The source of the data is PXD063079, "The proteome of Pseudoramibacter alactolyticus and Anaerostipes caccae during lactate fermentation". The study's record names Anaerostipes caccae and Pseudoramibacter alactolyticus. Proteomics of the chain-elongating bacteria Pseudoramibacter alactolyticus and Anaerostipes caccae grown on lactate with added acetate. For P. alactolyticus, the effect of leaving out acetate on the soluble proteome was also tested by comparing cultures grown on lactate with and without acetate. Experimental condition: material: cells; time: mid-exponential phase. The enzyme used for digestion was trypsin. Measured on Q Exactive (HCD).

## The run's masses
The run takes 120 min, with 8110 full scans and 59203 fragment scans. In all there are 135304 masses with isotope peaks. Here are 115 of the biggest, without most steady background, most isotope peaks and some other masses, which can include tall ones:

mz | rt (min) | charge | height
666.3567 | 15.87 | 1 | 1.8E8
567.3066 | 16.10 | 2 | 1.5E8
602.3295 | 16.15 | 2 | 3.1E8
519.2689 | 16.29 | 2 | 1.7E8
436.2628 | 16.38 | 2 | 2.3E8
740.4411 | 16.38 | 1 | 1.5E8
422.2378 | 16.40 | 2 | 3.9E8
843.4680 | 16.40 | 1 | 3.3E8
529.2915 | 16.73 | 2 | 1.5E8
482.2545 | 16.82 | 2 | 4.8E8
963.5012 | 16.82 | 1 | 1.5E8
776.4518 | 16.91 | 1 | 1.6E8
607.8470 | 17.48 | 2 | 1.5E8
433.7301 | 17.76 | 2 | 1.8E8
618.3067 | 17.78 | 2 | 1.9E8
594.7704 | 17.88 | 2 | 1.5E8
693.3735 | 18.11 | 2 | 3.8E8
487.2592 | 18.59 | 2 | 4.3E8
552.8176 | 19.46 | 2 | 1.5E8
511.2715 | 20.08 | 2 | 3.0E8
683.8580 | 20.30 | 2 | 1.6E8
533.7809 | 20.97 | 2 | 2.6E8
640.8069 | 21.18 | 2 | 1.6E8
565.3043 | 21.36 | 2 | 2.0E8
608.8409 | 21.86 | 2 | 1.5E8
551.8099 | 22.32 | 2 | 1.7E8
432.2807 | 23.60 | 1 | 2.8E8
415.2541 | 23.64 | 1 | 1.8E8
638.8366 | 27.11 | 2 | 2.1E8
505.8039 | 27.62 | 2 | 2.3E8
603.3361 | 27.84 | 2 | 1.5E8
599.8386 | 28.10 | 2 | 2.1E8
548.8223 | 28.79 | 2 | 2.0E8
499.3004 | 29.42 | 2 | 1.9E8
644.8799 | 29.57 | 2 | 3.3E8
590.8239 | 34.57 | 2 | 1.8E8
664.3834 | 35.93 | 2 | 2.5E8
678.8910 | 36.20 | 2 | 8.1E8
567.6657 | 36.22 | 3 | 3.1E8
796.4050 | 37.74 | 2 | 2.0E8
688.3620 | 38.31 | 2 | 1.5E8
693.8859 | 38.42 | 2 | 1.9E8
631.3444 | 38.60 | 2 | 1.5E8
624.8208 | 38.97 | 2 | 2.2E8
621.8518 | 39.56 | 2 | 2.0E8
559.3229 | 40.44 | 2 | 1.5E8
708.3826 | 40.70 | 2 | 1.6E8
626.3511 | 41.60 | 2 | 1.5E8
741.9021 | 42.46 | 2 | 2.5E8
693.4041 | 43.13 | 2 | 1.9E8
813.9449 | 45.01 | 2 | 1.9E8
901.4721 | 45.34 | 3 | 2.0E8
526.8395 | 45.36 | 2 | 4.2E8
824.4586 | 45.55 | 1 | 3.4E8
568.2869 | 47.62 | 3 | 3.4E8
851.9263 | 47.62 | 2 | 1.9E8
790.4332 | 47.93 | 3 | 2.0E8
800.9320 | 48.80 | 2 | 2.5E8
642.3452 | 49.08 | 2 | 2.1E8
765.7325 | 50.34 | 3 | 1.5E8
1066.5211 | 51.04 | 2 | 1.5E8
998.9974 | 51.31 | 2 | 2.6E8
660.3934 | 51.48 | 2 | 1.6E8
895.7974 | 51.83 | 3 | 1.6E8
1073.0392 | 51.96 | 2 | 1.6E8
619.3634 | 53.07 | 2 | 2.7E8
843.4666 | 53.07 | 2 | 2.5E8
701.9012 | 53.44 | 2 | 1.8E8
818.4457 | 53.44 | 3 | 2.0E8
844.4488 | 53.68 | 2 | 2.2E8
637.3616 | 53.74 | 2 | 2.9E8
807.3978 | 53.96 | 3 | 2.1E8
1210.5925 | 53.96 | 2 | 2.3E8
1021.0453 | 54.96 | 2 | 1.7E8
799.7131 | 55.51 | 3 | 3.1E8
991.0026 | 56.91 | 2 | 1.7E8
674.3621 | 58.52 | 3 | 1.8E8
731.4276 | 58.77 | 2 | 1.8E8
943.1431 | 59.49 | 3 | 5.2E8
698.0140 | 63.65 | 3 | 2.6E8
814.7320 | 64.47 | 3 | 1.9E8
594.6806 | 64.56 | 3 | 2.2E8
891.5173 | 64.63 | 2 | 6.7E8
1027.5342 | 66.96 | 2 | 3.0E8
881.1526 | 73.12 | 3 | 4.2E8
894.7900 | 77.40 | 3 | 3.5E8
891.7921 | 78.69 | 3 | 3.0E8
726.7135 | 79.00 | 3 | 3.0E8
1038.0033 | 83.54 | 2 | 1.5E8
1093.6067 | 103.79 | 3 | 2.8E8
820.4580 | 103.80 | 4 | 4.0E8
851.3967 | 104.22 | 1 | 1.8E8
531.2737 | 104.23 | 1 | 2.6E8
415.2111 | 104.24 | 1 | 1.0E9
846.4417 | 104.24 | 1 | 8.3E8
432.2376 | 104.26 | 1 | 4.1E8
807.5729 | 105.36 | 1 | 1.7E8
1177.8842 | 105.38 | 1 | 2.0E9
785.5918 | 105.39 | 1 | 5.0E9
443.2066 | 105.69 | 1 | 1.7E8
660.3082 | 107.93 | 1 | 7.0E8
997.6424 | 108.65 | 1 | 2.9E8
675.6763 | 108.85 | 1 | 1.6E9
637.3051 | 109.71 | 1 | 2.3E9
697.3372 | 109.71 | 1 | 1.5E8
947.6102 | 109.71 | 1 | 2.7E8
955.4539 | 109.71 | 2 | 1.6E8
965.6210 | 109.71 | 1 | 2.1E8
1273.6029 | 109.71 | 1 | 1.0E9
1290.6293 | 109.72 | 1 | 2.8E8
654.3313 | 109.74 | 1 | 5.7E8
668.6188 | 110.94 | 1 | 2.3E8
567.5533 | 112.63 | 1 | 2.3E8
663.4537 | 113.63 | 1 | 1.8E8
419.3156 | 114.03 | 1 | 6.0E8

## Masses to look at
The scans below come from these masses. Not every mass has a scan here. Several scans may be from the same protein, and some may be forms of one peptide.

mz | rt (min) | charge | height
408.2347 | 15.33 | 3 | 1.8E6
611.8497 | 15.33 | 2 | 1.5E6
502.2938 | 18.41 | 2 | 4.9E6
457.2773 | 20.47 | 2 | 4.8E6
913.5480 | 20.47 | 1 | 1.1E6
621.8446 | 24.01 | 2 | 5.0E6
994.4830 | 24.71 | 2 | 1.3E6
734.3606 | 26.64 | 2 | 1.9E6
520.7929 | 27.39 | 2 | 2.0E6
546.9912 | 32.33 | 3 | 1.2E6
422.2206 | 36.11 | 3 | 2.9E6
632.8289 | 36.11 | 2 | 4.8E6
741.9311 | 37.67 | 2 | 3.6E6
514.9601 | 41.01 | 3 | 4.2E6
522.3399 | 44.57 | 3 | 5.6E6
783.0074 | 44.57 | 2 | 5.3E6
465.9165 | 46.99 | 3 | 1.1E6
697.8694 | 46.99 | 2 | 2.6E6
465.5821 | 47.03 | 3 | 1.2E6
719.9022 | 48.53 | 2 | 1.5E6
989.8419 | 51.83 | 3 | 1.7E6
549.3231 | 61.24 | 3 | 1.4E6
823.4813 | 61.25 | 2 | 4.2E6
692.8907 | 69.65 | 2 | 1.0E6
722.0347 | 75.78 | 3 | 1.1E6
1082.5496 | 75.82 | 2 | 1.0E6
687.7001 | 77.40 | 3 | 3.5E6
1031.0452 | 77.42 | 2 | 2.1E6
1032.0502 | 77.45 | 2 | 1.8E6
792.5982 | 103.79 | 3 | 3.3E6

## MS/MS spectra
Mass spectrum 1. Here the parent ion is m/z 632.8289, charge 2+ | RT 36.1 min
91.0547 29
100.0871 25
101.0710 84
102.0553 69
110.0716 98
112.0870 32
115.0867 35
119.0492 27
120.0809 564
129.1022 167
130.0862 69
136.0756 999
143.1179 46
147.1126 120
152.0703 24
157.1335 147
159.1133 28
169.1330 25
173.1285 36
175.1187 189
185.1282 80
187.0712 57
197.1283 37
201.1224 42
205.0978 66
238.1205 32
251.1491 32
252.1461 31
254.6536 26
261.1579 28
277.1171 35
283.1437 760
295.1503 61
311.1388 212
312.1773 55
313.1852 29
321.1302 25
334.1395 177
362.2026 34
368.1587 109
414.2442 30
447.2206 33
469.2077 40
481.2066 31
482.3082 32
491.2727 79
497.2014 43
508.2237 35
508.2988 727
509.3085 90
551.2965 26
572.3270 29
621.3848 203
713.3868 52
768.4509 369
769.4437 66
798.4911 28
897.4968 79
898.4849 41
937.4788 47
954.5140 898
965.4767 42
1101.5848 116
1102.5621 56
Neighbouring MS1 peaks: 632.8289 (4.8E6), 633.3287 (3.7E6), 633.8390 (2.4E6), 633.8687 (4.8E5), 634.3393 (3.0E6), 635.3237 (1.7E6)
Assigned peaks: {"175.1187": "y1 +R", "312.1773": "y2 +H", "508.2988": "y4 +PV", "621.3848": "y5 +L", "768.4509": "y6 +F", "897.4968": "y7 +E", "954.5140": "y8 +G", "1101.5848": "y9 +F", "551.2965": "y9++", "311.1388": "b2 +YF", "368.1587": "b3 +G", "497.2014": "b4 +E", "295.1503": "y2-NH3", "491.2727": "y4-NH3", "283.1437": "a2", "469.2077": "a4", "169.1330": "internal PV-CO", "187.0712": "internal GE", "197.1283": "internal PV", "205.0978": "internal FG", "261.1579": "internal FL", "277.1171": "internal EF", "334.1395": "internal FGE", "447.2206": "internal GEFL", "481.2066": "internal FGEF", "102.0553": "E immonium", "110.0716": "H immonium", "112.0870": "R-NH3 immonium", "120.0809": "F immonium", "136.0756": "Y immonium"}
Leading candidate: YFGEFLPVHR
Match confidence: 99%
Protein: Protein translocase subunit SecA (secA, E6MGH3)

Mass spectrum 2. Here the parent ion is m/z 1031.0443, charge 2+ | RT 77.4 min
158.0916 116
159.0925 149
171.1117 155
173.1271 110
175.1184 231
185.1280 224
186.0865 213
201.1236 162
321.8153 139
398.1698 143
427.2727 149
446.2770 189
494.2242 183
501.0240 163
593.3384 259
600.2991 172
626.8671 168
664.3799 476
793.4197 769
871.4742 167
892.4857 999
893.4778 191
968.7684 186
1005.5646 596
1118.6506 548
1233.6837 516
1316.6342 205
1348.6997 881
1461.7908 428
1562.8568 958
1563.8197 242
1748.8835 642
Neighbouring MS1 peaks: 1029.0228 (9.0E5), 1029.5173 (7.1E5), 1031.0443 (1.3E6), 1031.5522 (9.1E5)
Assigned peaks: {"175.1184": "y1 +R", "446.2770": "y4 +ATV", "593.3384": "y5 +F", "664.3799": "y6 +A", "793.4197": "y7 +E", "892.4857": "y8 +V", "1005.5646": "y9 +L", "1118.6506": "y10 +L", "1233.6837": "y11 +D", "1348.6997": "y12 +D", "1461.7908": "y13 +L", "1562.8568": "y14 +T", "1748.8835": "y16 +GE", "185.1280": "b2 +LA", "600.2991": "b6", "158.0916": "y1-NH3", "173.1271": "internal TV-CO", "186.0865": "internal QG", "201.1236": "internal TV"}
Leading candidate: LAQGETLDDLLVEAFATVR
Match confidence: 99%
Protein: Protein translocase subunit SecA (secA, E6MGH3)

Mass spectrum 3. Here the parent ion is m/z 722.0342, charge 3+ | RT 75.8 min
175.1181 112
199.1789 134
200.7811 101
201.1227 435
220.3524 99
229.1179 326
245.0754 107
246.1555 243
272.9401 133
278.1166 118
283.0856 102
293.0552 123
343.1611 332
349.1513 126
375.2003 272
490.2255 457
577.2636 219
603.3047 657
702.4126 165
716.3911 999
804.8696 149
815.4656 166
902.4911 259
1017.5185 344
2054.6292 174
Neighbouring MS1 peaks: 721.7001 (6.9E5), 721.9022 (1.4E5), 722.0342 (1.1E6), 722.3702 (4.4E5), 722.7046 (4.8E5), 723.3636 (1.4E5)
Assigned peaks: {"175.1181": "y1 +R", "246.1555": "y2 +A", "375.2003": "y3 +E", "490.2255": "y4 +D", "603.3047": "y5 +I", "716.3911": "y6 +L", "815.4656": "y7 +V", "902.4911": "y8 +S", "1017.5185": "y9 +D", "229.1179": "b2 +DL", "343.1611": "b3 +N", "577.2636": "b5 +YA", "201.1227": "a2", "245.0754": "internal DE", "349.1513": "internal NYA"}
Leading candidate: DLNYAIIDEVDSVLIDEAR selected as M+1
Match confidence: 99%
Protein: Protein translocase subunit SecA (secA, E6MGH3)

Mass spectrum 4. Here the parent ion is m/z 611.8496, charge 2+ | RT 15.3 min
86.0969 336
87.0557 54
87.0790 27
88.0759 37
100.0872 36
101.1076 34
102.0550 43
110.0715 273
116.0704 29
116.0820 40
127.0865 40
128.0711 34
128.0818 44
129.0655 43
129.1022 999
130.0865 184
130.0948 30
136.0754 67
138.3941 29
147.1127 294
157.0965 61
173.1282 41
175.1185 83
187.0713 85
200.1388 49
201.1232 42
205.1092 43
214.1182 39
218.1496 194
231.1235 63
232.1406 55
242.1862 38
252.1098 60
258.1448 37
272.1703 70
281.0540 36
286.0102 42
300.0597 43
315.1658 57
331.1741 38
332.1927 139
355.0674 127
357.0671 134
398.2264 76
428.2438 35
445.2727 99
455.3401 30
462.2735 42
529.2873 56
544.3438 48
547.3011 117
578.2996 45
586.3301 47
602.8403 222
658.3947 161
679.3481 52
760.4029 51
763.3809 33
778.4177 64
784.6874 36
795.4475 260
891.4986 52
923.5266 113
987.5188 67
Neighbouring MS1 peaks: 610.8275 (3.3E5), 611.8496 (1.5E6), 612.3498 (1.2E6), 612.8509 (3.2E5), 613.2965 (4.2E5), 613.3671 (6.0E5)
Assigned peaks: {"147.1127": "y1 +K", "218.1496": "y2 +A", "332.1927": "y3 +N", "445.2727": "y4 +L", "544.3438": "y5 +V", "658.3947": "y6 +N", "795.4475": "y7 +H", "398.2264": "y7++", "923.5266": "y8 +K", "462.2735": "y8++", "187.0713": "b2 +EG", "428.2438": "b4 +IK", "679.3481": "b6 +HN", "778.4177": "b7 +V", "891.4986": "b8 +L", "129.1022": "y1-H2O", "130.0865": "y1-NH3", "200.1388": "y2-H2O", "201.1232": "y2-NH3", "315.1658": "y3-NH3", "547.3011": "b5-H2O", "331.1741": "b6-H2O++", "760.4029": "b7-H2O", "102.0550": "a1", "602.8403": "parent-H2O++", "214.1182": "internal NV", "242.1862": "internal IK", "252.1098": "internal HN", "86.0969": "L/I immonium", "87.0557": "N immonium", "101.1076": "K immonium", "110.0715": "H immonium"}
Leading candidate: EGIKHNVLNAK
Match confidence: 99%
Protein: Protein translocase subunit SecA (secA, E6MGH3)

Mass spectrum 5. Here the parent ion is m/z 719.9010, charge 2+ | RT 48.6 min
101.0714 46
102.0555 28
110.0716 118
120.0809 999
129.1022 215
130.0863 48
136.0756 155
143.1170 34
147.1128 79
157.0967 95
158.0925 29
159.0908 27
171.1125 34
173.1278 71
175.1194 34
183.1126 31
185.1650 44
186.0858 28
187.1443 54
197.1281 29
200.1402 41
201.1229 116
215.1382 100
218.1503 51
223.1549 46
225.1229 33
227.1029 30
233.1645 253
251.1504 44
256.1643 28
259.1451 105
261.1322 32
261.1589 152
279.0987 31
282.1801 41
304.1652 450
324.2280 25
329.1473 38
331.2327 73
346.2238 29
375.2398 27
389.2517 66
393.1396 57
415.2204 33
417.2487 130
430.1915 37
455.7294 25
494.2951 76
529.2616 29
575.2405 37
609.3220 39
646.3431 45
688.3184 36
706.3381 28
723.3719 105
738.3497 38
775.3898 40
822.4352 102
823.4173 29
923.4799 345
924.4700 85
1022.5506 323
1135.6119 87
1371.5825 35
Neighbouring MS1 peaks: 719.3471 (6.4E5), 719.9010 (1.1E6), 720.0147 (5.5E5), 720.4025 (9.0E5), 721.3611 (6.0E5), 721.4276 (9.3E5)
Assigned peaks: {"147.1128": "y1 +K", "218.1503": "y2 +A", "331.2327": "y3 +L", "494.2951": "y4 +Y", "609.3220": "y5 +D", "723.3719": "y6 +N", "822.4352": "y7 +V", "923.4799": "y8 +T", "1022.5506": "y9 +V", "157.0967": "b2 +GV", "304.1652": "b3 +F", "417.2487": "b4 +I", "130.0863": "y1-NH3", "200.1402": "y2-H2O", "201.1229": "y2-NH3", "706.3381": "y6-NH3", "129.1022": "a2", "389.2517": "a4", "233.1645": "internal FI-CO", "261.1589": "internal FI", "279.0987": "internal DY", "329.1473": "internal VND", "393.1396": "internal NDY", "430.1915": "internal TVND", "120.0809": "F immonium", "136.0756": "Y immonium"}
Leading candidate: GVFIVTVNDYLAK
Match confidence: 99%
Protein: Protein translocase subunit SecA (secA, E6MGH3)

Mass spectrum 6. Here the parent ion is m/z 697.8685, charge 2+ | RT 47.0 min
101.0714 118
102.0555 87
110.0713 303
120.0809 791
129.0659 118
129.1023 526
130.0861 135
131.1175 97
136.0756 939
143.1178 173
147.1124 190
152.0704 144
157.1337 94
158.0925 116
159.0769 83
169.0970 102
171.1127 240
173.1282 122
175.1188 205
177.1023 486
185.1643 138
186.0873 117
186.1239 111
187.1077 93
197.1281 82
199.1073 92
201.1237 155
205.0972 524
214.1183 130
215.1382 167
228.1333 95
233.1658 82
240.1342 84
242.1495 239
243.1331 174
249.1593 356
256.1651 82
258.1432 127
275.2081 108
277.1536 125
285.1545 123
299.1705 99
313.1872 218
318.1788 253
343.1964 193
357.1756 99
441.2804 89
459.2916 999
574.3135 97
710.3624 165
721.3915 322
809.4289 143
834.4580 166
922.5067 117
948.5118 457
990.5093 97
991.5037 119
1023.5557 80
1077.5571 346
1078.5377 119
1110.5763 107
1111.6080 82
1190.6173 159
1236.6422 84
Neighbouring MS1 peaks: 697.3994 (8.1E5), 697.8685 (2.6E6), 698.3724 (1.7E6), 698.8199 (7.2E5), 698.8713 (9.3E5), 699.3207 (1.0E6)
Assigned peaks: {"147.1124": "y1 +K", "275.2081": "y2 +K", "459.2916": "y4 +PS", "574.3135": "y5 +D", "721.3915": "y6 +F", "834.4580": "y7 +L", "948.5118": "y8 +N", "1077.5571": "y9 +E", "205.0972": "b2 +GF", "318.1788": "b3 +L", "129.1023": "y1-H2O", "130.0861": "y1-NH3", "441.2804": "y4-H2O", "177.1023": "a2", "313.1872": "internal PSK", "357.1756": "internal LEN", "102.0555": "E immonium", "120.0809": "F immonium"}
Leading candidate: GFLENLFDPSKK
Match confidence: 99%
Protein: Protein translocase subunit SecA (secA, E6MGH3)

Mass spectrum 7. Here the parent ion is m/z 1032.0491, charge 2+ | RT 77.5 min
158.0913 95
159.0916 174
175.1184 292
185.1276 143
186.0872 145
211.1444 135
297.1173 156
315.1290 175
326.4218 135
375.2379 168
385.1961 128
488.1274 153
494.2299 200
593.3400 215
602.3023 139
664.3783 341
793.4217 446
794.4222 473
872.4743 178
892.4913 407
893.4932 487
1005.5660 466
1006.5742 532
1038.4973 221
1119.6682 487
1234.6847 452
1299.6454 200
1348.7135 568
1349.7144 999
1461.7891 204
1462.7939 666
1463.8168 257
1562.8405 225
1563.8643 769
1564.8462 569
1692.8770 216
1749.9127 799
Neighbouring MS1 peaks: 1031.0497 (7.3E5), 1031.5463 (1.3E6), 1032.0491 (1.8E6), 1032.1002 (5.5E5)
Assigned peaks: {"175.1184": "y1 +R", "375.2379": "y3 +TV", "593.3400": "y5 +FA", "664.3783": "y6 +A", "793.4217": "y7 +E", "892.4913": "y8 +V", "1005.5660": "y9 +L", "1348.7135": "y12 +DDL", "1461.7891": "y13 +L", "1562.8405": "y14 +T", "185.1276": "b2 +LA", "158.0913": "y1-NH3", "1038.4973": "b10-H2O", "297.1173": "internal QGE-H2O", "315.1290": "internal QGE", "794.4222": "y7 iso1", "893.4932": "y8 iso1", "1006.5742": "y9 iso1", "1349.7144": "y12 iso1", "1462.7939": "y13 iso1"}
Leading candidate: LAQGETLDDLLVEAFATVR selected as M+2
Match confidence: 98%
Protein: Protein translocase subunit SecA (secA, E6MGH3)

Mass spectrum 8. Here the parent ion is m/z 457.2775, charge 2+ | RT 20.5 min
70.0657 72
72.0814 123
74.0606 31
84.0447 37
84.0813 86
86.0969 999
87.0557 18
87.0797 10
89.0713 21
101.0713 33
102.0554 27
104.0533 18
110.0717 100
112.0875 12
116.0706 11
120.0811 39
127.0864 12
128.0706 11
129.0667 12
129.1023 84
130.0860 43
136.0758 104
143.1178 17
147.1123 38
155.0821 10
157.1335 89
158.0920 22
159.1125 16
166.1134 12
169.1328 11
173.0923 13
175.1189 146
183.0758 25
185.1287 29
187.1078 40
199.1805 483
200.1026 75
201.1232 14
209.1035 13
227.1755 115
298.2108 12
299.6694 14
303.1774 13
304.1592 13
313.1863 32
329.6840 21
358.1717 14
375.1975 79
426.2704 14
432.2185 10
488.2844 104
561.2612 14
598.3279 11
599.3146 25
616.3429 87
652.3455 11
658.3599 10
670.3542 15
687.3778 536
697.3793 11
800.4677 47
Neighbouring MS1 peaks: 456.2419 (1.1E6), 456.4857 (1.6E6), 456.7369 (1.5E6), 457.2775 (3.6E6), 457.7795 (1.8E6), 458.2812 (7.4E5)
Assigned peaks: {"175.1189": "y1 +R", "304.1592": "y2 +E", "375.1975": "y3 +A", "488.2844": "y4 +I", "616.3429": "y5 +Q", "687.3778": "y6 +A", "800.4677": "y7 +I", "227.1755": "b2 +LI", "298.2108": "b3 +A", "426.2704": "b4 +Q", "158.0920": "y1-NH3", "358.1717": "y3-NH3", "598.3279": "y5-H2O", "599.3146": "y5-NH3", "299.6694": "y5-H2O++", "670.3542": "y6-NH3", "199.1805": "a2", "157.1335": "internal IA-CO", "185.1287": "internal IA", "200.1026": "internal AQ", "313.1863": "internal IAQ", "84.0447": "E-H2O immonium", "86.0969": "L/I immonium", "101.0713": "Q immonium", "102.0554": "E immonium", "112.0875": "R-NH3 immonium"}
Leading candidate: LIAQIAER
Match confidence: 99%
Protein: Ethanolamine utilization protein (HMP0721_1626, E6MI93)

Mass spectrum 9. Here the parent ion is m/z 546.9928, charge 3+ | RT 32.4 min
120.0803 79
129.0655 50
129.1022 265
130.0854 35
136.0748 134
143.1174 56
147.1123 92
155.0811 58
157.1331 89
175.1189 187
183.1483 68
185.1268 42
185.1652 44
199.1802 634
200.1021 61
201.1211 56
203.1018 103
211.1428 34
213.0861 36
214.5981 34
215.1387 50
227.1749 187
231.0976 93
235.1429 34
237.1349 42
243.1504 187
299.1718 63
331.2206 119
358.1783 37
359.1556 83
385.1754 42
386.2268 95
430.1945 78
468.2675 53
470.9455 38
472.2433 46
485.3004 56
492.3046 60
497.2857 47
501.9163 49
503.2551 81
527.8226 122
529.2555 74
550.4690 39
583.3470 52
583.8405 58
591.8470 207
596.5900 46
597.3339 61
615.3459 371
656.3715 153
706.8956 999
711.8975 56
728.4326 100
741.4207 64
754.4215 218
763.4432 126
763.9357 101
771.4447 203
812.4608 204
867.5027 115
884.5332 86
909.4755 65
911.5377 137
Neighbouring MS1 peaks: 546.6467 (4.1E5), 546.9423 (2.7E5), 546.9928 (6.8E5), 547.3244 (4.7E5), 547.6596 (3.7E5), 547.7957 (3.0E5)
Assigned peaks: {"175.1189": "y1 +R", "331.2206": "y2 +R", "771.4447": "y6", "386.2268": "y6++", "884.5332": "y7 +I", "492.3046": "y8++ +V", "527.8226": "y9++ +A", "591.8470": "y10++ +Q", "706.8956": "y12++ +TE", "763.4432": "y13++ +I", "227.1749": "b2 +II", "754.4215": "y6-NH3", "867.5027": "y7-NH3", "199.1802": "a2", "183.1483": "internal IP-CO", "200.1021": "internal QA", "203.1018": "internal TE-CO", "211.1428": "internal IP", "213.0861": "internal TE-H2O", "215.1387": "internal IT", "231.0976": "internal TE", "299.1718": "internal QAV", "359.1556": "internal TEQ", "430.1945": "internal TEQA", "472.2433": "internal ITEQ", "597.3339": "internal PLTER"}
Leading candidate: IITEQAVIPLTERR
Match confidence: 99%
Protein: Ethanolamine utilization protein (HMP0721_1626, E6MI93)

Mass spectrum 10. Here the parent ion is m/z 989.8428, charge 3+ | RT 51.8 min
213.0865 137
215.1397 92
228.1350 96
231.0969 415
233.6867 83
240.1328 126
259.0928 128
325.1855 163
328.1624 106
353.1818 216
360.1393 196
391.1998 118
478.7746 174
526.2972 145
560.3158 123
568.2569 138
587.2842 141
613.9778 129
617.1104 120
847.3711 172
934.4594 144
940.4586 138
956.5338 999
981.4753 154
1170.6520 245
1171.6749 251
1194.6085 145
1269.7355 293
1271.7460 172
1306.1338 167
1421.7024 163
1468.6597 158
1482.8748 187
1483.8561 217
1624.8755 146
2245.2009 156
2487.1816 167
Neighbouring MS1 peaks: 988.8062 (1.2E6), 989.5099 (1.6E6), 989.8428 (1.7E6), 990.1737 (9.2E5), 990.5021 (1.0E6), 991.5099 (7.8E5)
Assigned peaks: {"956.5338": "y8", "478.7746": "y8++", "1170.6520": "y10 +TI", "1269.7355": "y11 +V", "231.0969": "b2 +TE", "360.1393": "b3 +E", "213.0865": "b2-H2O", "215.1397": "internal TI", "228.1350": "internal NL", "259.0928": "internal EE", "391.1998": "internal IYN"}
Leading candidate: TEEEEFNTIYNLNVVTIPTNKPMIR selected as M+2
Match confidence: 85%
Protein: Protein translocase subunit SecA (secA, E6MGH3)

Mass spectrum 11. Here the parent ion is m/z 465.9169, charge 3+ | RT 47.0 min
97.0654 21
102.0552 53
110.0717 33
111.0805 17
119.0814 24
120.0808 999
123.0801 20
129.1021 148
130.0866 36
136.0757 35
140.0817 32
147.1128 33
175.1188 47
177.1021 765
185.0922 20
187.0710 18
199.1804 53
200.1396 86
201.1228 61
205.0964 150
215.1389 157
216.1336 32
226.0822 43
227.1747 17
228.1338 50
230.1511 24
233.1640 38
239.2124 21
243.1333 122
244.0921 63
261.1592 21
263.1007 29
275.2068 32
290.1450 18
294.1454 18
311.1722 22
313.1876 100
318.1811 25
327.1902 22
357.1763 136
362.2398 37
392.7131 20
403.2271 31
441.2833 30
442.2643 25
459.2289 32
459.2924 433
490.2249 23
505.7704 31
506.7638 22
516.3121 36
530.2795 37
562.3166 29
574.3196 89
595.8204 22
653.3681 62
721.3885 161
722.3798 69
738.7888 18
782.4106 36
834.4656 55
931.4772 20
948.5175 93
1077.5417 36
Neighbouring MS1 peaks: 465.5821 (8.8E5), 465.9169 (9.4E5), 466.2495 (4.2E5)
Assigned peaks: {"147.1128": "y1 +K", "275.2068": "y2 +K", "362.2398": "y3 +S", "459.2924": "y4 +P", "230.1511": "y4++", "574.3196": "y5 +D", "721.3885": "y6 +F", "834.4656": "y7 +L", "948.5175": "y8 +N", "1077.5417": "y9 +E", "595.8204": "y10++ +L", "205.0964": "b2 +GF", "318.1811": "b3 +L", "129.1021": "y1-H2O", "130.0866": "y1-NH3", "441.2833": "y4-H2O", "442.2643": "y4-NH3", "931.4772": "y8-NH3", "530.2795": "y9-H2O++", "177.1021": "a2", "185.0922": "internal PS", "200.1396": "internal NL-CO", "215.1389": "internal LE-CO", "216.1336": "internal SK", "226.0822": "internal EN-H2O", "228.1338": "internal NL", "233.1640": "internal FL-CO", "243.1333": "internal LE", "244.0921": "internal EN", "261.1592": "internal FL", "263.1007": "internal FD", "313.1876": "internal PSK", "357.1763": "internal LEN", "102.0552": "E immonium", "120.0808": "F immonium"}
Leading candidate: GFLENLFDPSKK selected as M+1
Match confidence: 99%
Protein: Protein translocase subunit SecA (secA, E6MGH3)

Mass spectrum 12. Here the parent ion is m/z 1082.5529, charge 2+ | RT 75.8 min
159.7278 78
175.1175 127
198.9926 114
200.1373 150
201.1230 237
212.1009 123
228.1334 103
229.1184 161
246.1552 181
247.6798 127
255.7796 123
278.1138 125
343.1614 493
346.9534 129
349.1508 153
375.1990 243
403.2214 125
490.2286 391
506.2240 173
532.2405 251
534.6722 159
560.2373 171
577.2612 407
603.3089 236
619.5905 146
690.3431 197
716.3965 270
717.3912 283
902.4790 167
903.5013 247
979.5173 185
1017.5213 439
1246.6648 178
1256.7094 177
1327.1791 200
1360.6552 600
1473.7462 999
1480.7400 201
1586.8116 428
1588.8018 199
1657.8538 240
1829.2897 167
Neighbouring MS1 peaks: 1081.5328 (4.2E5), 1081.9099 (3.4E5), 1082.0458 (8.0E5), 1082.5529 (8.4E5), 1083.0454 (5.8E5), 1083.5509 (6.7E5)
Assigned peaks: {"175.1175": "y1 +R", "246.1552": "y2 +A", "375.1990": "y3 +E", "490.2286": "y4 +D", "603.3089": "y5 +I", "716.3965": "y6 +L", "902.4790": "y8 +SV", "1017.5213": "y9 +D", "1360.6552": "y12 +DEV", "1473.7462": "y13 +I", "1586.8116": "y14 +I", "1657.8538": "y15 +A", "229.1184": "b2 +DL", "343.1614": "b3 +N", "506.2240": "b4 +Y", "577.2612": "b5 +A", "690.3431": "b6 +I", "560.2373": "b5-NH3", "201.1230": "a2", "200.1373": "internal LN-CO", "228.1334": "internal LN", "278.1138": "internal NY", "349.1508": "internal NYA"}
Leading candidate: DLNYAIIDEVDSVLIDEAR selected as M+1
Match confidence: 99%
Protein: Protein translocase subunit SecA (secA, E6MGH3)

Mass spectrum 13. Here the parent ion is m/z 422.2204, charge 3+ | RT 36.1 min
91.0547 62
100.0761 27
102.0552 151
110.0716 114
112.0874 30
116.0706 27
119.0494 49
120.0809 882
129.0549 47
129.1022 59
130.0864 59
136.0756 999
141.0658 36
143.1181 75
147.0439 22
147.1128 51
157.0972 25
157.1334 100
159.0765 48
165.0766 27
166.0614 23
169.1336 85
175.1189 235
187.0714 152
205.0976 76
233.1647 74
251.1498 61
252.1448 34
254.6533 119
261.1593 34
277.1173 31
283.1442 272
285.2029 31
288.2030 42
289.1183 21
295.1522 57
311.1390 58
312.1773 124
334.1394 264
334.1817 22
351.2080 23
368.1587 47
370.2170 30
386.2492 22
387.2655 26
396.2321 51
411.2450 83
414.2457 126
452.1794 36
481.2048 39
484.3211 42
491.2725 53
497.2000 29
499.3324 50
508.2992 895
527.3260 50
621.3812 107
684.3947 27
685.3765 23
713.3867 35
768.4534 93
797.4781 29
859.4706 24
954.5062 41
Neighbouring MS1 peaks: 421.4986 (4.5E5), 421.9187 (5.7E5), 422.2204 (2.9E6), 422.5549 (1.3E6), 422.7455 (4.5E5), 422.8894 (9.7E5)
Same neutral mass as scan 1, at another charge and at about the same time. Recurring here: scan 1's b3, b4, y1, y2, y4, y5, y6 and y8.
Assigned peaks: {"175.1189": "y1 +R", "312.1773": "y2 +H", "411.2450": "y3 +V", "508.2992": "y4 +P", "254.6533": "y4++", "621.3812": "y5 +L", "768.4534": "y6 +F", "954.5062": "y8 +GE", "311.1390": "b2 +YF", "368.1587": "b3 +G", "497.2000": "b4 +E", "295.1522": "y2-NH3", "491.2725": "y4-NH3", "283.1442": "a2", "159.0765": "internal GE-CO", "187.0714": "internal GE", "205.0976": "internal FG", "233.1647": "internal FL-CO", "261.1593": "internal FL", "277.1173": "internal EF", "334.1394": "internal FGE", "481.2048": "internal FGEF", "102.0552": "E immonium", "110.0716": "H immonium", "112.0874": "R-NH3 immonium", "120.0809": "F immonium", "136.0756": "Y immonium"}
Leading candidate: YFGEFLPVHR
Match confidence: 99%
Protein: Protein translocase subunit SecA (secA, E6MGH3)

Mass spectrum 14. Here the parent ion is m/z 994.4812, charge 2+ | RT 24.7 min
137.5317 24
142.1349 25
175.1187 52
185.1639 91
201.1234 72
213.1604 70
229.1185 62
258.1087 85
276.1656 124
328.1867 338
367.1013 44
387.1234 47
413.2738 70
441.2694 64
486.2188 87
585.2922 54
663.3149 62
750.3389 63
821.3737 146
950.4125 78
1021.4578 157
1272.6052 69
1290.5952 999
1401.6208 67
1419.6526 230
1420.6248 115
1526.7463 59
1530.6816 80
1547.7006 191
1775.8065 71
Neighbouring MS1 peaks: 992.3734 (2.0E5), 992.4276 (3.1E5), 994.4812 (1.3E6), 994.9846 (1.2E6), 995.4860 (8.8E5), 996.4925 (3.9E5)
Assigned peaks: {"175.1187": "y1 +R", "276.1656": "y2 +T", "663.3149": "y6", "750.3389": "y7 +S", "821.3737": "y8 +A", "950.4125": "y9 +E", "1021.4578": "y10 +A", "1290.5952": "y13 +PTA", "1419.6526": "y14 +E", "1547.7006": "y15 +Q", "1775.8065": "y17 +DI", "213.1604": "b2 +LV", "328.1867": "b3 +D", "441.2694": "b4 +I", "1272.6052": "y13-H2O", "1401.6208": "y14-H2O", "1530.6816": "y15-NH3", "185.1639": "a2", "413.2738": "a4", "201.1234": "internal DI-CO", "229.1185": "internal DI", "258.1087": "internal QE", "486.2188": "internal DIQE"}
Leading candidate: LVDIQEPTAAEASGQSDTR
Match confidence: 99%
Protein: Ethanolamine utilization protein (HMP0721_1626, E6MI93)

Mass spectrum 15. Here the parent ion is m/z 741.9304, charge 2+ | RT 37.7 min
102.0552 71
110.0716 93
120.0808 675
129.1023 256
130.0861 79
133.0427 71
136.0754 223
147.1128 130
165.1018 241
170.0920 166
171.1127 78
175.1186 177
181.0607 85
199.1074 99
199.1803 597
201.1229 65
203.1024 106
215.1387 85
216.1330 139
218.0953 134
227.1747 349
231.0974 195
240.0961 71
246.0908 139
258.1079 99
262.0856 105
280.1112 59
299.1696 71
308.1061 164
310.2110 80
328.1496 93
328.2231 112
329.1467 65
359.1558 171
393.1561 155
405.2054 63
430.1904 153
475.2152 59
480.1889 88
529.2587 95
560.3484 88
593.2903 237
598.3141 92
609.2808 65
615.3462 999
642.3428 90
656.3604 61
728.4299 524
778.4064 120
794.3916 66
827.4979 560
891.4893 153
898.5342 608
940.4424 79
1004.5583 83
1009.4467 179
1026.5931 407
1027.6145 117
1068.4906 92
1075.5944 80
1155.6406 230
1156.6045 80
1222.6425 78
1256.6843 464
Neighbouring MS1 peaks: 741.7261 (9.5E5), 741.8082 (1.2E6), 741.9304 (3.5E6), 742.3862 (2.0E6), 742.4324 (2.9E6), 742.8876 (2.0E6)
Against scan 9, the neutral mass is about 156.11 Da lighter. Recurring here: scan 9's b2 and y1. Moved by the same mass: scan 9's y6 to 615.3462 (y5 here), y7 to 728.4299 (y6 here).
Assigned peaks: {"175.1186": "y1 +R", "405.2054": "y3 +TE", "615.3462": "y5 +PL", "728.4299": "y6 +I", "827.4979": "y7 +V", "898.5342": "y8 +A", "1026.5931": "y9 +Q", "1155.6406": "y10 +E", "1256.6843": "y11 +T", "227.1747": "b2 +II", "328.2231": "b3 +T", "656.3604": "b6 +EQA", "598.3141": "y5-NH3", "310.2110": "b3-H2O", "199.1803": "a2", "171.1127": "internal AV", "203.1024": "internal TE-CO", "215.1387": "internal IT", "231.0974": "internal TE", "240.0961": "internal EQ-H2O", "258.1079": "internal EQ", "299.1696": "internal QAV", "329.1467": "internal EQA", "359.1558": "internal TEQ", "430.1904": "internal TEQA", "102.0552": "E immonium"}
Leading candidate: IITEQAVIPLTER
Match confidence: 99%
Protein: Ethanolamine utilization protein (HMP0721_1626, E6MI93)

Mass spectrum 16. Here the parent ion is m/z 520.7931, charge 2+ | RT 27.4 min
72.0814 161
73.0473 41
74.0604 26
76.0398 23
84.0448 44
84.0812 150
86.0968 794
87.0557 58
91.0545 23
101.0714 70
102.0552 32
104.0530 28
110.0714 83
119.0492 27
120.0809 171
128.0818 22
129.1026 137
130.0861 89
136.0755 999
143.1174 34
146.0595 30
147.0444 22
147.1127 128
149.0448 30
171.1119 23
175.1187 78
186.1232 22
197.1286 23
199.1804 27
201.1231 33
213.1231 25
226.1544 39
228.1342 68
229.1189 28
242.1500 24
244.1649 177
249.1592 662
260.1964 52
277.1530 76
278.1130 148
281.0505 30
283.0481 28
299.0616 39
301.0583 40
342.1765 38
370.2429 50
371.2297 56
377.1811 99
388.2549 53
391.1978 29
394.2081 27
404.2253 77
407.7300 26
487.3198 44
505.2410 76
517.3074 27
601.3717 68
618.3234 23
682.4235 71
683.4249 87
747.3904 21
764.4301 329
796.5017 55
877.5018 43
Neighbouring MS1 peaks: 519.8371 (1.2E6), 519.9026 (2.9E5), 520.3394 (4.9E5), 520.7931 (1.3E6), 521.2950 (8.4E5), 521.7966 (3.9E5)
Assigned peaks: {"147.1127": "y1 +K", "260.1964": "y2 +I", "388.2549": "y3 +Q", "487.3198": "y4 +V", "244.1649": "y4++", "601.3717": "y5 +N", "764.4301": "y6 +Y", "877.5018": "y7 +I", "277.1530": "b2 +YI", "129.1026": "y1-H2O", "130.0861": "y1-NH3", "370.2429": "y3-H2O", "371.2297": "y3-NH3", "249.1592": "a2", "228.1342": "internal VQ", "242.1500": "internal QI", "278.1130": "internal YN", "342.1765": "internal NVQ", "377.1811": "internal YNV", "391.1978": "internal IYN", "505.2410": "internal YNVQ", "72.0814": "V immonium", "84.0448": "Q-NH3 immonium", "84.0812": "K-NH3 immonium", "86.0968": "L/I immonium", "87.0557": "N immonium", "101.0714": "Q immonium", "136.0755": "Y immonium"}
Leading candidate: YIYNVQIK
Match confidence: 99%
Protein: Protein translocase subunit SecA (secA, E6MGH3)

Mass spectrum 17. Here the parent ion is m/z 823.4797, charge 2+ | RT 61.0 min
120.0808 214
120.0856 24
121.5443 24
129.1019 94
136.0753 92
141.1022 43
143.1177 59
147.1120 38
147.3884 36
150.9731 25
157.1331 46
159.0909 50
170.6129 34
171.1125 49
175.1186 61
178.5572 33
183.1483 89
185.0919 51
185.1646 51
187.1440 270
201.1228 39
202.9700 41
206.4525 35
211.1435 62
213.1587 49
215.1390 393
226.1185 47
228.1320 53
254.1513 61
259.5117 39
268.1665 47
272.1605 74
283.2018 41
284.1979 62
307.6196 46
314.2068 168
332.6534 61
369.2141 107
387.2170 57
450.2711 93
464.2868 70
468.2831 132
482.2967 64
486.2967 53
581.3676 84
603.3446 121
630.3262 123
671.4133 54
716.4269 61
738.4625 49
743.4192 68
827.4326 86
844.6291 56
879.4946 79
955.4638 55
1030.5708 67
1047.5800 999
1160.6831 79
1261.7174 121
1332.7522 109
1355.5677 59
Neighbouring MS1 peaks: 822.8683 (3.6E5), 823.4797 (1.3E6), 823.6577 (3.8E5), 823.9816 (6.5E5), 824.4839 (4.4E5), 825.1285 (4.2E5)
Assigned peaks: {"147.1120": "y1 +K", "603.3446": "y6", "716.4269": "y7 +L", "879.4946": "y8 +Y", "1047.5800": "y10 +PA", "1160.6831": "y11 +L", "1261.7174": "y12 +T", "1332.7522": "y13 +A", "215.1390": "b2 +TL", "314.2068": "b3 +V", "486.2967": "b5 +AT", "129.1019": "y1-H2O", "1030.5708": "y10-NH3", "468.2831": "b5-H2O", "581.3676": "b6-H2O", "187.1440": "a2", "143.1177": "internal VA-CO", "171.1125": "internal VA", "183.1483": "internal LP-CO", "185.1646": "internal LV-CO", "211.1435": "internal LP", "213.1587": "internal LV", "228.1320": "internal LN", "254.1513": "internal VAT-H2O", "272.1605": "internal VAT", "284.1979": "internal LVA", "630.3262": "internal PAYLNA", "136.0753": "Y immonium"}
Leading candidate: TLVATLPAYLNALTGK
Match confidence: 99%
Protein: Protein translocase subunit SecA (secA, E6MGH3)

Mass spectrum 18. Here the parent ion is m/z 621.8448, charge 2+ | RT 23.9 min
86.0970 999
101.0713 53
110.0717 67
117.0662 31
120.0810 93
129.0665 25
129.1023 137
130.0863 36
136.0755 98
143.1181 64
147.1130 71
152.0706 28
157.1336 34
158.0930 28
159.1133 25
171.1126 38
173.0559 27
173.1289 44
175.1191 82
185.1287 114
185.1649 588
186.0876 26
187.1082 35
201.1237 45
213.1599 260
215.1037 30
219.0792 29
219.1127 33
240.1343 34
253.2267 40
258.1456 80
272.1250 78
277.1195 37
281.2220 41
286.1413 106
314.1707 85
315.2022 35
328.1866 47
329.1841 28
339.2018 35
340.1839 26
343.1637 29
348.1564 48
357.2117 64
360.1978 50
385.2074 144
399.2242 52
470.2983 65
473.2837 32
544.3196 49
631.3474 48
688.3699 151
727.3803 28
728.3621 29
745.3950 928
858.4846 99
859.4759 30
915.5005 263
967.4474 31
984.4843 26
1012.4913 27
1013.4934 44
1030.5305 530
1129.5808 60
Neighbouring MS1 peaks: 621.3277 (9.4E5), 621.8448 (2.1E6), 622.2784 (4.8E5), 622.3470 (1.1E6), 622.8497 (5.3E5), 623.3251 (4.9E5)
Assigned peaks: {"175.1191": "y1 +R", "360.1978": "y3 +AN", "473.2837": "y4 +L", "544.3196": "y5 +A", "631.3474": "y6 +S", "688.3699": "y7 +G", "745.3950": "y8 +G", "858.4846": "y9 +I", "915.5005": "y10 +G", "1030.5305": "y11 +D", "213.1599": "b2 +IV", "328.1866": "b3 +D", "385.2074": "b4 +G", "158.0930": "y1-NH3", "727.3803": "y8-H2O", "728.3621": "y8-NH3", "1013.4934": "y11-NH3", "185.1649": "a2", "357.2117": "a4", "143.1181": "internal GI-CO", "157.1336": "internal AL-CO", "171.1126": "internal GI", "173.0559": "internal DG", "185.1287": "internal AL", "186.0876": "internal AN", "187.1082": "internal VD-CO", "215.1037": "internal VD", "272.1250": "internal VDG", "286.1413": "internal DGI", "329.1841": "internal GSAL", "343.1637": "internal DGIG", "86.0970": "L/I immonium"}
Leading candidate: IVDGIGGSALANR
Match confidence: 99%
Protein: Ethanolamine utilization protein (HMP0721_1626, E6MI93)

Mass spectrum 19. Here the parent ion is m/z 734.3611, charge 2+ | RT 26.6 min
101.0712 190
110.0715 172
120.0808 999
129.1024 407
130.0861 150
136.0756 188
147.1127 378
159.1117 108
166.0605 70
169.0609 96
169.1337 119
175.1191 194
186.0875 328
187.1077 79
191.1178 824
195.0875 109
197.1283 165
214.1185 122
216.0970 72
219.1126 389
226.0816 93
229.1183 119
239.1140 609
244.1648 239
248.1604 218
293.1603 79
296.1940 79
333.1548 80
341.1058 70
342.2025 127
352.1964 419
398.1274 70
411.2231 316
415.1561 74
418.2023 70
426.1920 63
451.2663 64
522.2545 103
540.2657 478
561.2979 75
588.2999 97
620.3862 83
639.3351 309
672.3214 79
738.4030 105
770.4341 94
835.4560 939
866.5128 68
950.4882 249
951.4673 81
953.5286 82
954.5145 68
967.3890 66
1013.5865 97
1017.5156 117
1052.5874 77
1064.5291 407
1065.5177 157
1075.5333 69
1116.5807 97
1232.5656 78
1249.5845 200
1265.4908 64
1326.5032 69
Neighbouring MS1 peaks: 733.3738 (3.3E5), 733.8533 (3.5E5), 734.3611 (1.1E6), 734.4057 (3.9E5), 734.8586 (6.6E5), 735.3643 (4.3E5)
Assigned peaks: {"147.1127": "y1 +K", "248.1604": "y2 +T", "411.2231": "y3 +Y", "540.2657": "y4 +E", "639.3351": "y5 +V", "738.4030": "y6 +V", "835.4560": "y7 +P", "950.4882": "y8 +D", "1064.5291": "y9 +N", "219.1126": "b2 +AF", "129.1024": "y1-H2O", "130.0861": "y1-NH3", "522.2545": "y4-H2O", "191.1178": "a2", "169.1337": "internal PV-CO", "186.0875": "internal GQ", "197.1283": "internal PV", "229.1183": "internal VE", "296.1940": "internal PVV", "333.1548": "internal FGQ", "415.1561": "internal GQND", "588.2999": "internal PVVEY", "101.0712": "Q immonium", "120.0808": "F immonium", "136.0756": "Y immonium"}
Leading candidate: AFGQNDPVVEYTK
Match confidence: 99%
Protein: Protein translocase subunit SecA (secA, E6MGH3)

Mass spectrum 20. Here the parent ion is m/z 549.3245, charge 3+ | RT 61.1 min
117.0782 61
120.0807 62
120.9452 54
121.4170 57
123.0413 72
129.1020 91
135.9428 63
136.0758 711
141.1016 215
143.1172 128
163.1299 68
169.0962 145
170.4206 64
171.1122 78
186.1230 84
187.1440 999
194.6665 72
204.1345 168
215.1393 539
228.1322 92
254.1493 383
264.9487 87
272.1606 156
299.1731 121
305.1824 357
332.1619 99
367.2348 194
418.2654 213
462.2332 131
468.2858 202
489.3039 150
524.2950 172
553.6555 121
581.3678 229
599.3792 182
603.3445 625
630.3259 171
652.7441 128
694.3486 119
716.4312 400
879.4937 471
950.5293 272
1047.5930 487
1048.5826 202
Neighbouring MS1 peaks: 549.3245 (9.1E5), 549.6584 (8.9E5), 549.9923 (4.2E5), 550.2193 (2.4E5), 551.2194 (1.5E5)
Same neutral mass as scan 17, in a different charge state and at about the same time. Shared peaks include that scan's b2, y6, y7, y8 and y10.
Assigned peaks: {"204.1345": "y2 +GK", "305.1824": "y3 +T", "418.2654": "y4 +L", "489.3039": "y5 +A", "603.3445": "y6 +N", "716.4312": "y7 +L", "879.4937": "y8 +Y", "950.5293": "y9 +A", "1047.5930": "y10 +P", "524.2950": "y10++", "215.1393": "b2 +TL", "599.3792": "b6", "129.1020": "y1-H2O", "186.1230": "y2-H2O", "367.2348": "b4-H2O", "468.2858": "b5-H2O", "581.3678": "b6-H2O", "187.1440": "a2", "141.1016": "internal PA-CO", "143.1172": "internal VA-CO", "169.0962": "internal PA", "171.1122": "internal VA", "228.1322": "internal LN", "254.1493": "internal VAT-H2O", "272.1606": "internal VAT", "299.1731": "internal LNA", "332.1619": "internal PAY", "462.2332": "internal AYLN", "630.3259": "internal PAYLNA", "136.0758": "Y immonium"}
Leading candidate: TLVATLPAYLNALTGK
Match confidence: 99%
Protein: Protein translocase subunit SecA (secA, E6MGH3)

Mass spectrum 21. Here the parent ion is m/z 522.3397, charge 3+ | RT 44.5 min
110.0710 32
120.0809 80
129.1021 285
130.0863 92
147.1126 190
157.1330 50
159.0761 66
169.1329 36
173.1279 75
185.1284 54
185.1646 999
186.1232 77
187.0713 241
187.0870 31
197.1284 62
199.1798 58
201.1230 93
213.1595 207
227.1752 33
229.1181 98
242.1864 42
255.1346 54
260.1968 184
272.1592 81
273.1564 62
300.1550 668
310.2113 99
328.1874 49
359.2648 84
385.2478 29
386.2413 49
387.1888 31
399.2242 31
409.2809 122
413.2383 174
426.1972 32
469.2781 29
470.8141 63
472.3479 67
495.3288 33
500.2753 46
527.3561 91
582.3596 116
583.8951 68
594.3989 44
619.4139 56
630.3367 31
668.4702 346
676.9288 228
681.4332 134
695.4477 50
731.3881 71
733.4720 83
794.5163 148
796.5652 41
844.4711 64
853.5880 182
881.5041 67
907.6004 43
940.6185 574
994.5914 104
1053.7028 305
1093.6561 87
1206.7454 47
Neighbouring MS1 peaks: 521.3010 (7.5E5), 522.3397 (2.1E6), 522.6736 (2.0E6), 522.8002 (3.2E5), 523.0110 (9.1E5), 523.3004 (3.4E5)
Assigned peaks: {"147.1126": "y1 +K", "260.1968": "y2 +L", "359.2648": "y3 +V", "472.3479": "y4 +I", "668.4702": "y6 +PV", "796.5652": "y7 +K", "853.5880": "y8 +G", "940.6185": "y9 +S", "470.8141": "y9++", "1053.7028": "y10 +L", "527.3561": "y10++", "583.8951": "y11++ +L", "619.4139": "y12++ +A", "676.9288": "y13++ +D", "733.4720": "y14++ +I", "213.1595": "b2 +VI", "328.1874": "b3 +D", "399.2242": "b4 +A", "994.5914": "b10", "1093.6561": "b11 +V", "1206.7454": "b12 +I", "129.1021": "y1-H2O", "130.0863": "y1-NH3", "242.1864": "y2-H2O", "185.1646": "a2", "157.1330": "internal AL-CO", "159.0761": "internal DA-CO", "169.1329": "internal PV-CO", "173.1279": "internal LS-CO", "185.1284": "internal AL", "186.1232": "internal GK", "187.0713": "internal DA", "197.1284": "internal PV", "199.1798": "internal LL-CO", "201.1230": "internal LS", "227.1752": "internal LL", "229.1181": "internal ID", "273.1564": "internal SGK", "300.1550": "internal IDA", "310.2113": "internal PVI", "386.2413": "internal LSGK", "409.2809": "internal PVIV", "413.2383": "internal IDAL"}
Leading candidate: VIDALLSGKPVIVLK
Match confidence: 99%
Protein: Ethanolamine utilization protein (HMP0721_1626, E6MI93)

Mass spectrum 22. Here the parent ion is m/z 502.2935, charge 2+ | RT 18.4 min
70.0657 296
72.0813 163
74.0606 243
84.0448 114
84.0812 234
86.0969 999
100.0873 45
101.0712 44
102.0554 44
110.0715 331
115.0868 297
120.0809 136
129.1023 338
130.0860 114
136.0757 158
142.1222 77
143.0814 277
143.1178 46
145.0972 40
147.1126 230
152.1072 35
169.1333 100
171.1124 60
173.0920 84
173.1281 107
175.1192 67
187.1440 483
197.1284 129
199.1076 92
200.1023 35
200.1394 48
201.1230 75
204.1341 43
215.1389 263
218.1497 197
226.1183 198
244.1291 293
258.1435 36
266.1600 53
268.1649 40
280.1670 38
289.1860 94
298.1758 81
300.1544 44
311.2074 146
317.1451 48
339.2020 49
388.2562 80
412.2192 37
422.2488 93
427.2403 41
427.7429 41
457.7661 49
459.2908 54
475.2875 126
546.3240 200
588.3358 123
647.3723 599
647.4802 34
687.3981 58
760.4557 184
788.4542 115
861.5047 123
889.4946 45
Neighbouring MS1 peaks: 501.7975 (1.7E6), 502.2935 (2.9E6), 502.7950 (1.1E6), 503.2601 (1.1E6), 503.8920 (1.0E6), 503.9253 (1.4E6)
Assigned peaks: {"147.1126": "y1 +K", "218.1497": "y2 +A", "388.2562": "y4 +GI", "475.2875": "y5 +S", "546.3240": "y6 +A", "647.3723": "y7 +T", "760.4557": "y8 +L", "861.5047": "y9 +T", "143.0814": "b2 +AA", "244.1291": "b3 +T", "129.1023": "y1-H2O", "130.0860": "y1-NH3", "200.1394": "y2-H2O", "201.1230": "y2-NH3", "422.2488": "y9-H2O++", "457.7661": "y10-H2O++", "226.1183": "b3-H2O", "339.2020": "b4-H2O", "115.0868": "a2", "143.1178": "internal GI-CO", "145.0972": "internal AT-CO", "171.1124": "internal GI", "173.0920": "internal AT", "187.1440": "internal TL-CO", "197.1284": "internal TL-H2O", "215.1389": "internal TL", "258.1435": "internal SGI", "317.1451": "internal TASG", "74.0606": "T immonium", "84.0812": "K-NH3 immonium", "86.0969": "L/I immonium"}
Leading candidate: AATLTASGIAK
Match confidence: 99%
Protein: Protein translocase subunit SecA (secA, E6MGH3)

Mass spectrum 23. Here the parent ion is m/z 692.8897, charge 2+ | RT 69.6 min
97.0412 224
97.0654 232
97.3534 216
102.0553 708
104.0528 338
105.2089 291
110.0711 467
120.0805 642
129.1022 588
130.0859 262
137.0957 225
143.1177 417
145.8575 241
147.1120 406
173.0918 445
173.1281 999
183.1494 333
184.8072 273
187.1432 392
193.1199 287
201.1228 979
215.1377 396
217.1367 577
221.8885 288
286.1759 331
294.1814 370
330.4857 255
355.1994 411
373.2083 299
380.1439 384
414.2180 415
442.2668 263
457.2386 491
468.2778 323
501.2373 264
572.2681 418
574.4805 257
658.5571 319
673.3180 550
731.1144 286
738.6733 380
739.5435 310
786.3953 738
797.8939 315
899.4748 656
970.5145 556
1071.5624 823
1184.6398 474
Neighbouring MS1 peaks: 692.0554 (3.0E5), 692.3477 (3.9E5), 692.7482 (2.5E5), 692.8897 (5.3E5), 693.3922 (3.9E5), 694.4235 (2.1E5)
Assigned peaks: {"147.1120": "y1 +K", "294.1814": "y2 +F", "457.2386": "y3 +Y", "572.2681": "y4 +D", "673.3180": "y5 +T", "786.3953": "y6 +L", "899.4748": "y7 +L", "970.5145": "y8 +A", "1071.5624": "y9 +T", "1184.6398": "y10 +L", "201.1228": "b2 +IS", "129.1022": "y1-H2O", "130.0859": "y1-NH3", "468.2778": "b5-H2O", "173.1281": "a2", "173.0918": "internal TA", "187.1432": "internal LT-CO", "215.1377": "internal LT", "286.1759": "internal LTA", "380.1439": "internal TDY", "120.0805": "F immonium"}
Leading candidate: ISLTALLTDYFK
Match confidence: 99%
Protein: Multifunctional fusion protein (msrB, E6MGR8)

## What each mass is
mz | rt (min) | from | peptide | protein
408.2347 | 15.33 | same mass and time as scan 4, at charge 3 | EGIKHNVLNAK | secA
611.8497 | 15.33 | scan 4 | EGIKHNVLNAK | secA
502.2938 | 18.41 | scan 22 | AATLTASGIAK | secA
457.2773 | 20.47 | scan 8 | LIAQIAER | Ethanolamine utilization protein (E6MI93)
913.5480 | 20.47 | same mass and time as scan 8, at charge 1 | LIAQIAER | Ethanolamine utilization protein (E6MI93)
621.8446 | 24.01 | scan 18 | IVDGIGGSALANR | Ethanolamine utilization protein (E6MI93)
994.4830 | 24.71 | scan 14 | LVDIQEPTAAEASGQSDTR | Ethanolamine utilization protein (E6MI93)
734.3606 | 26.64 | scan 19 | AFGQNDPVVEYTK | secA
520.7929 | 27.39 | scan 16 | YIYNVQIK | secA
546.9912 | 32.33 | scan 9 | IITEQAVIPLTERR | Ethanolamine utilization protein (E6MI93)
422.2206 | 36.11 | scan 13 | YFGEFLPVHR | secA
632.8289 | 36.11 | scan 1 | YFGEFLPVHR | secA
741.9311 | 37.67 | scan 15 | IITEQAVIPLTER | Ethanolamine utilization protein (E6MI93)
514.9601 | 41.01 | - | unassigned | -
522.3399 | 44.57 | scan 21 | VIDALLSGKPVIVLK | Ethanolamine utilization protein (E6MI93)
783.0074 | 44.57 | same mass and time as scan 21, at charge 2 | VIDALLSGKPVIVLK | Ethanolamine utilization protein (E6MI93)
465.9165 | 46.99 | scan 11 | GFLENLFDPSKK selected as M+1 | secA
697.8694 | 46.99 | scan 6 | GFLENLFDPSKK | secA
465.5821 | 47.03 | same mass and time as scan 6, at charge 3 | GFLENLFDPSKK | secA
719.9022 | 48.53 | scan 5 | GVFIVTVNDYLAK | secA
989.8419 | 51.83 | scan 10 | TEEEEFNTIYNLNVVTIPTNKPMIR selected as M+2 | secA
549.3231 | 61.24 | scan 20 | TLVATLPAYLNALTGK | secA
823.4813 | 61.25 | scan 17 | TLVATLPAYLNALTGK | secA
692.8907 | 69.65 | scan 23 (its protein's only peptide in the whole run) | ISLTALLTDYFK | msrB (rests on one peptide)
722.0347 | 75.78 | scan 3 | DLNYAIIDEVDSVLIDEAR selected as M+1 | secA
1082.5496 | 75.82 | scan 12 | DLNYAIIDEVDSVLIDEAR selected as M+1 | secA
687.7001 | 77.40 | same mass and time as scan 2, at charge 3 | LAQGETLDDLLVEAFATVR | secA
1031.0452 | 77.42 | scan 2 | LAQGETLDDLLVEAFATVR | secA
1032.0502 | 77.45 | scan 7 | LAQGETLDDLLVEAFATVR selected as M+2 | secA
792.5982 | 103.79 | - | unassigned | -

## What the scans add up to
- Scans 1, 2, 3, 4, 5, 6, 7, 10, 11, 12, 13, 16, 17, 19, 20 and 22: 11 peptides of Protein translocase subunit SecA (secA, E6MGH3). These scans cover residues 2-13, 51-69, 106-134, 199-217, 256-266, 374-398, 450-460, 658-667, 737-749 and 769-776 of its 833 residues.
- Scans 8, 9, 14, 15, 18 and 21: 6 peptides of Ethanolamine utilization protein (HMP0721_1626, E6MI93). These scans cover residues 16-23, 28-46, 98-125 and 220-233 of its 265 residues.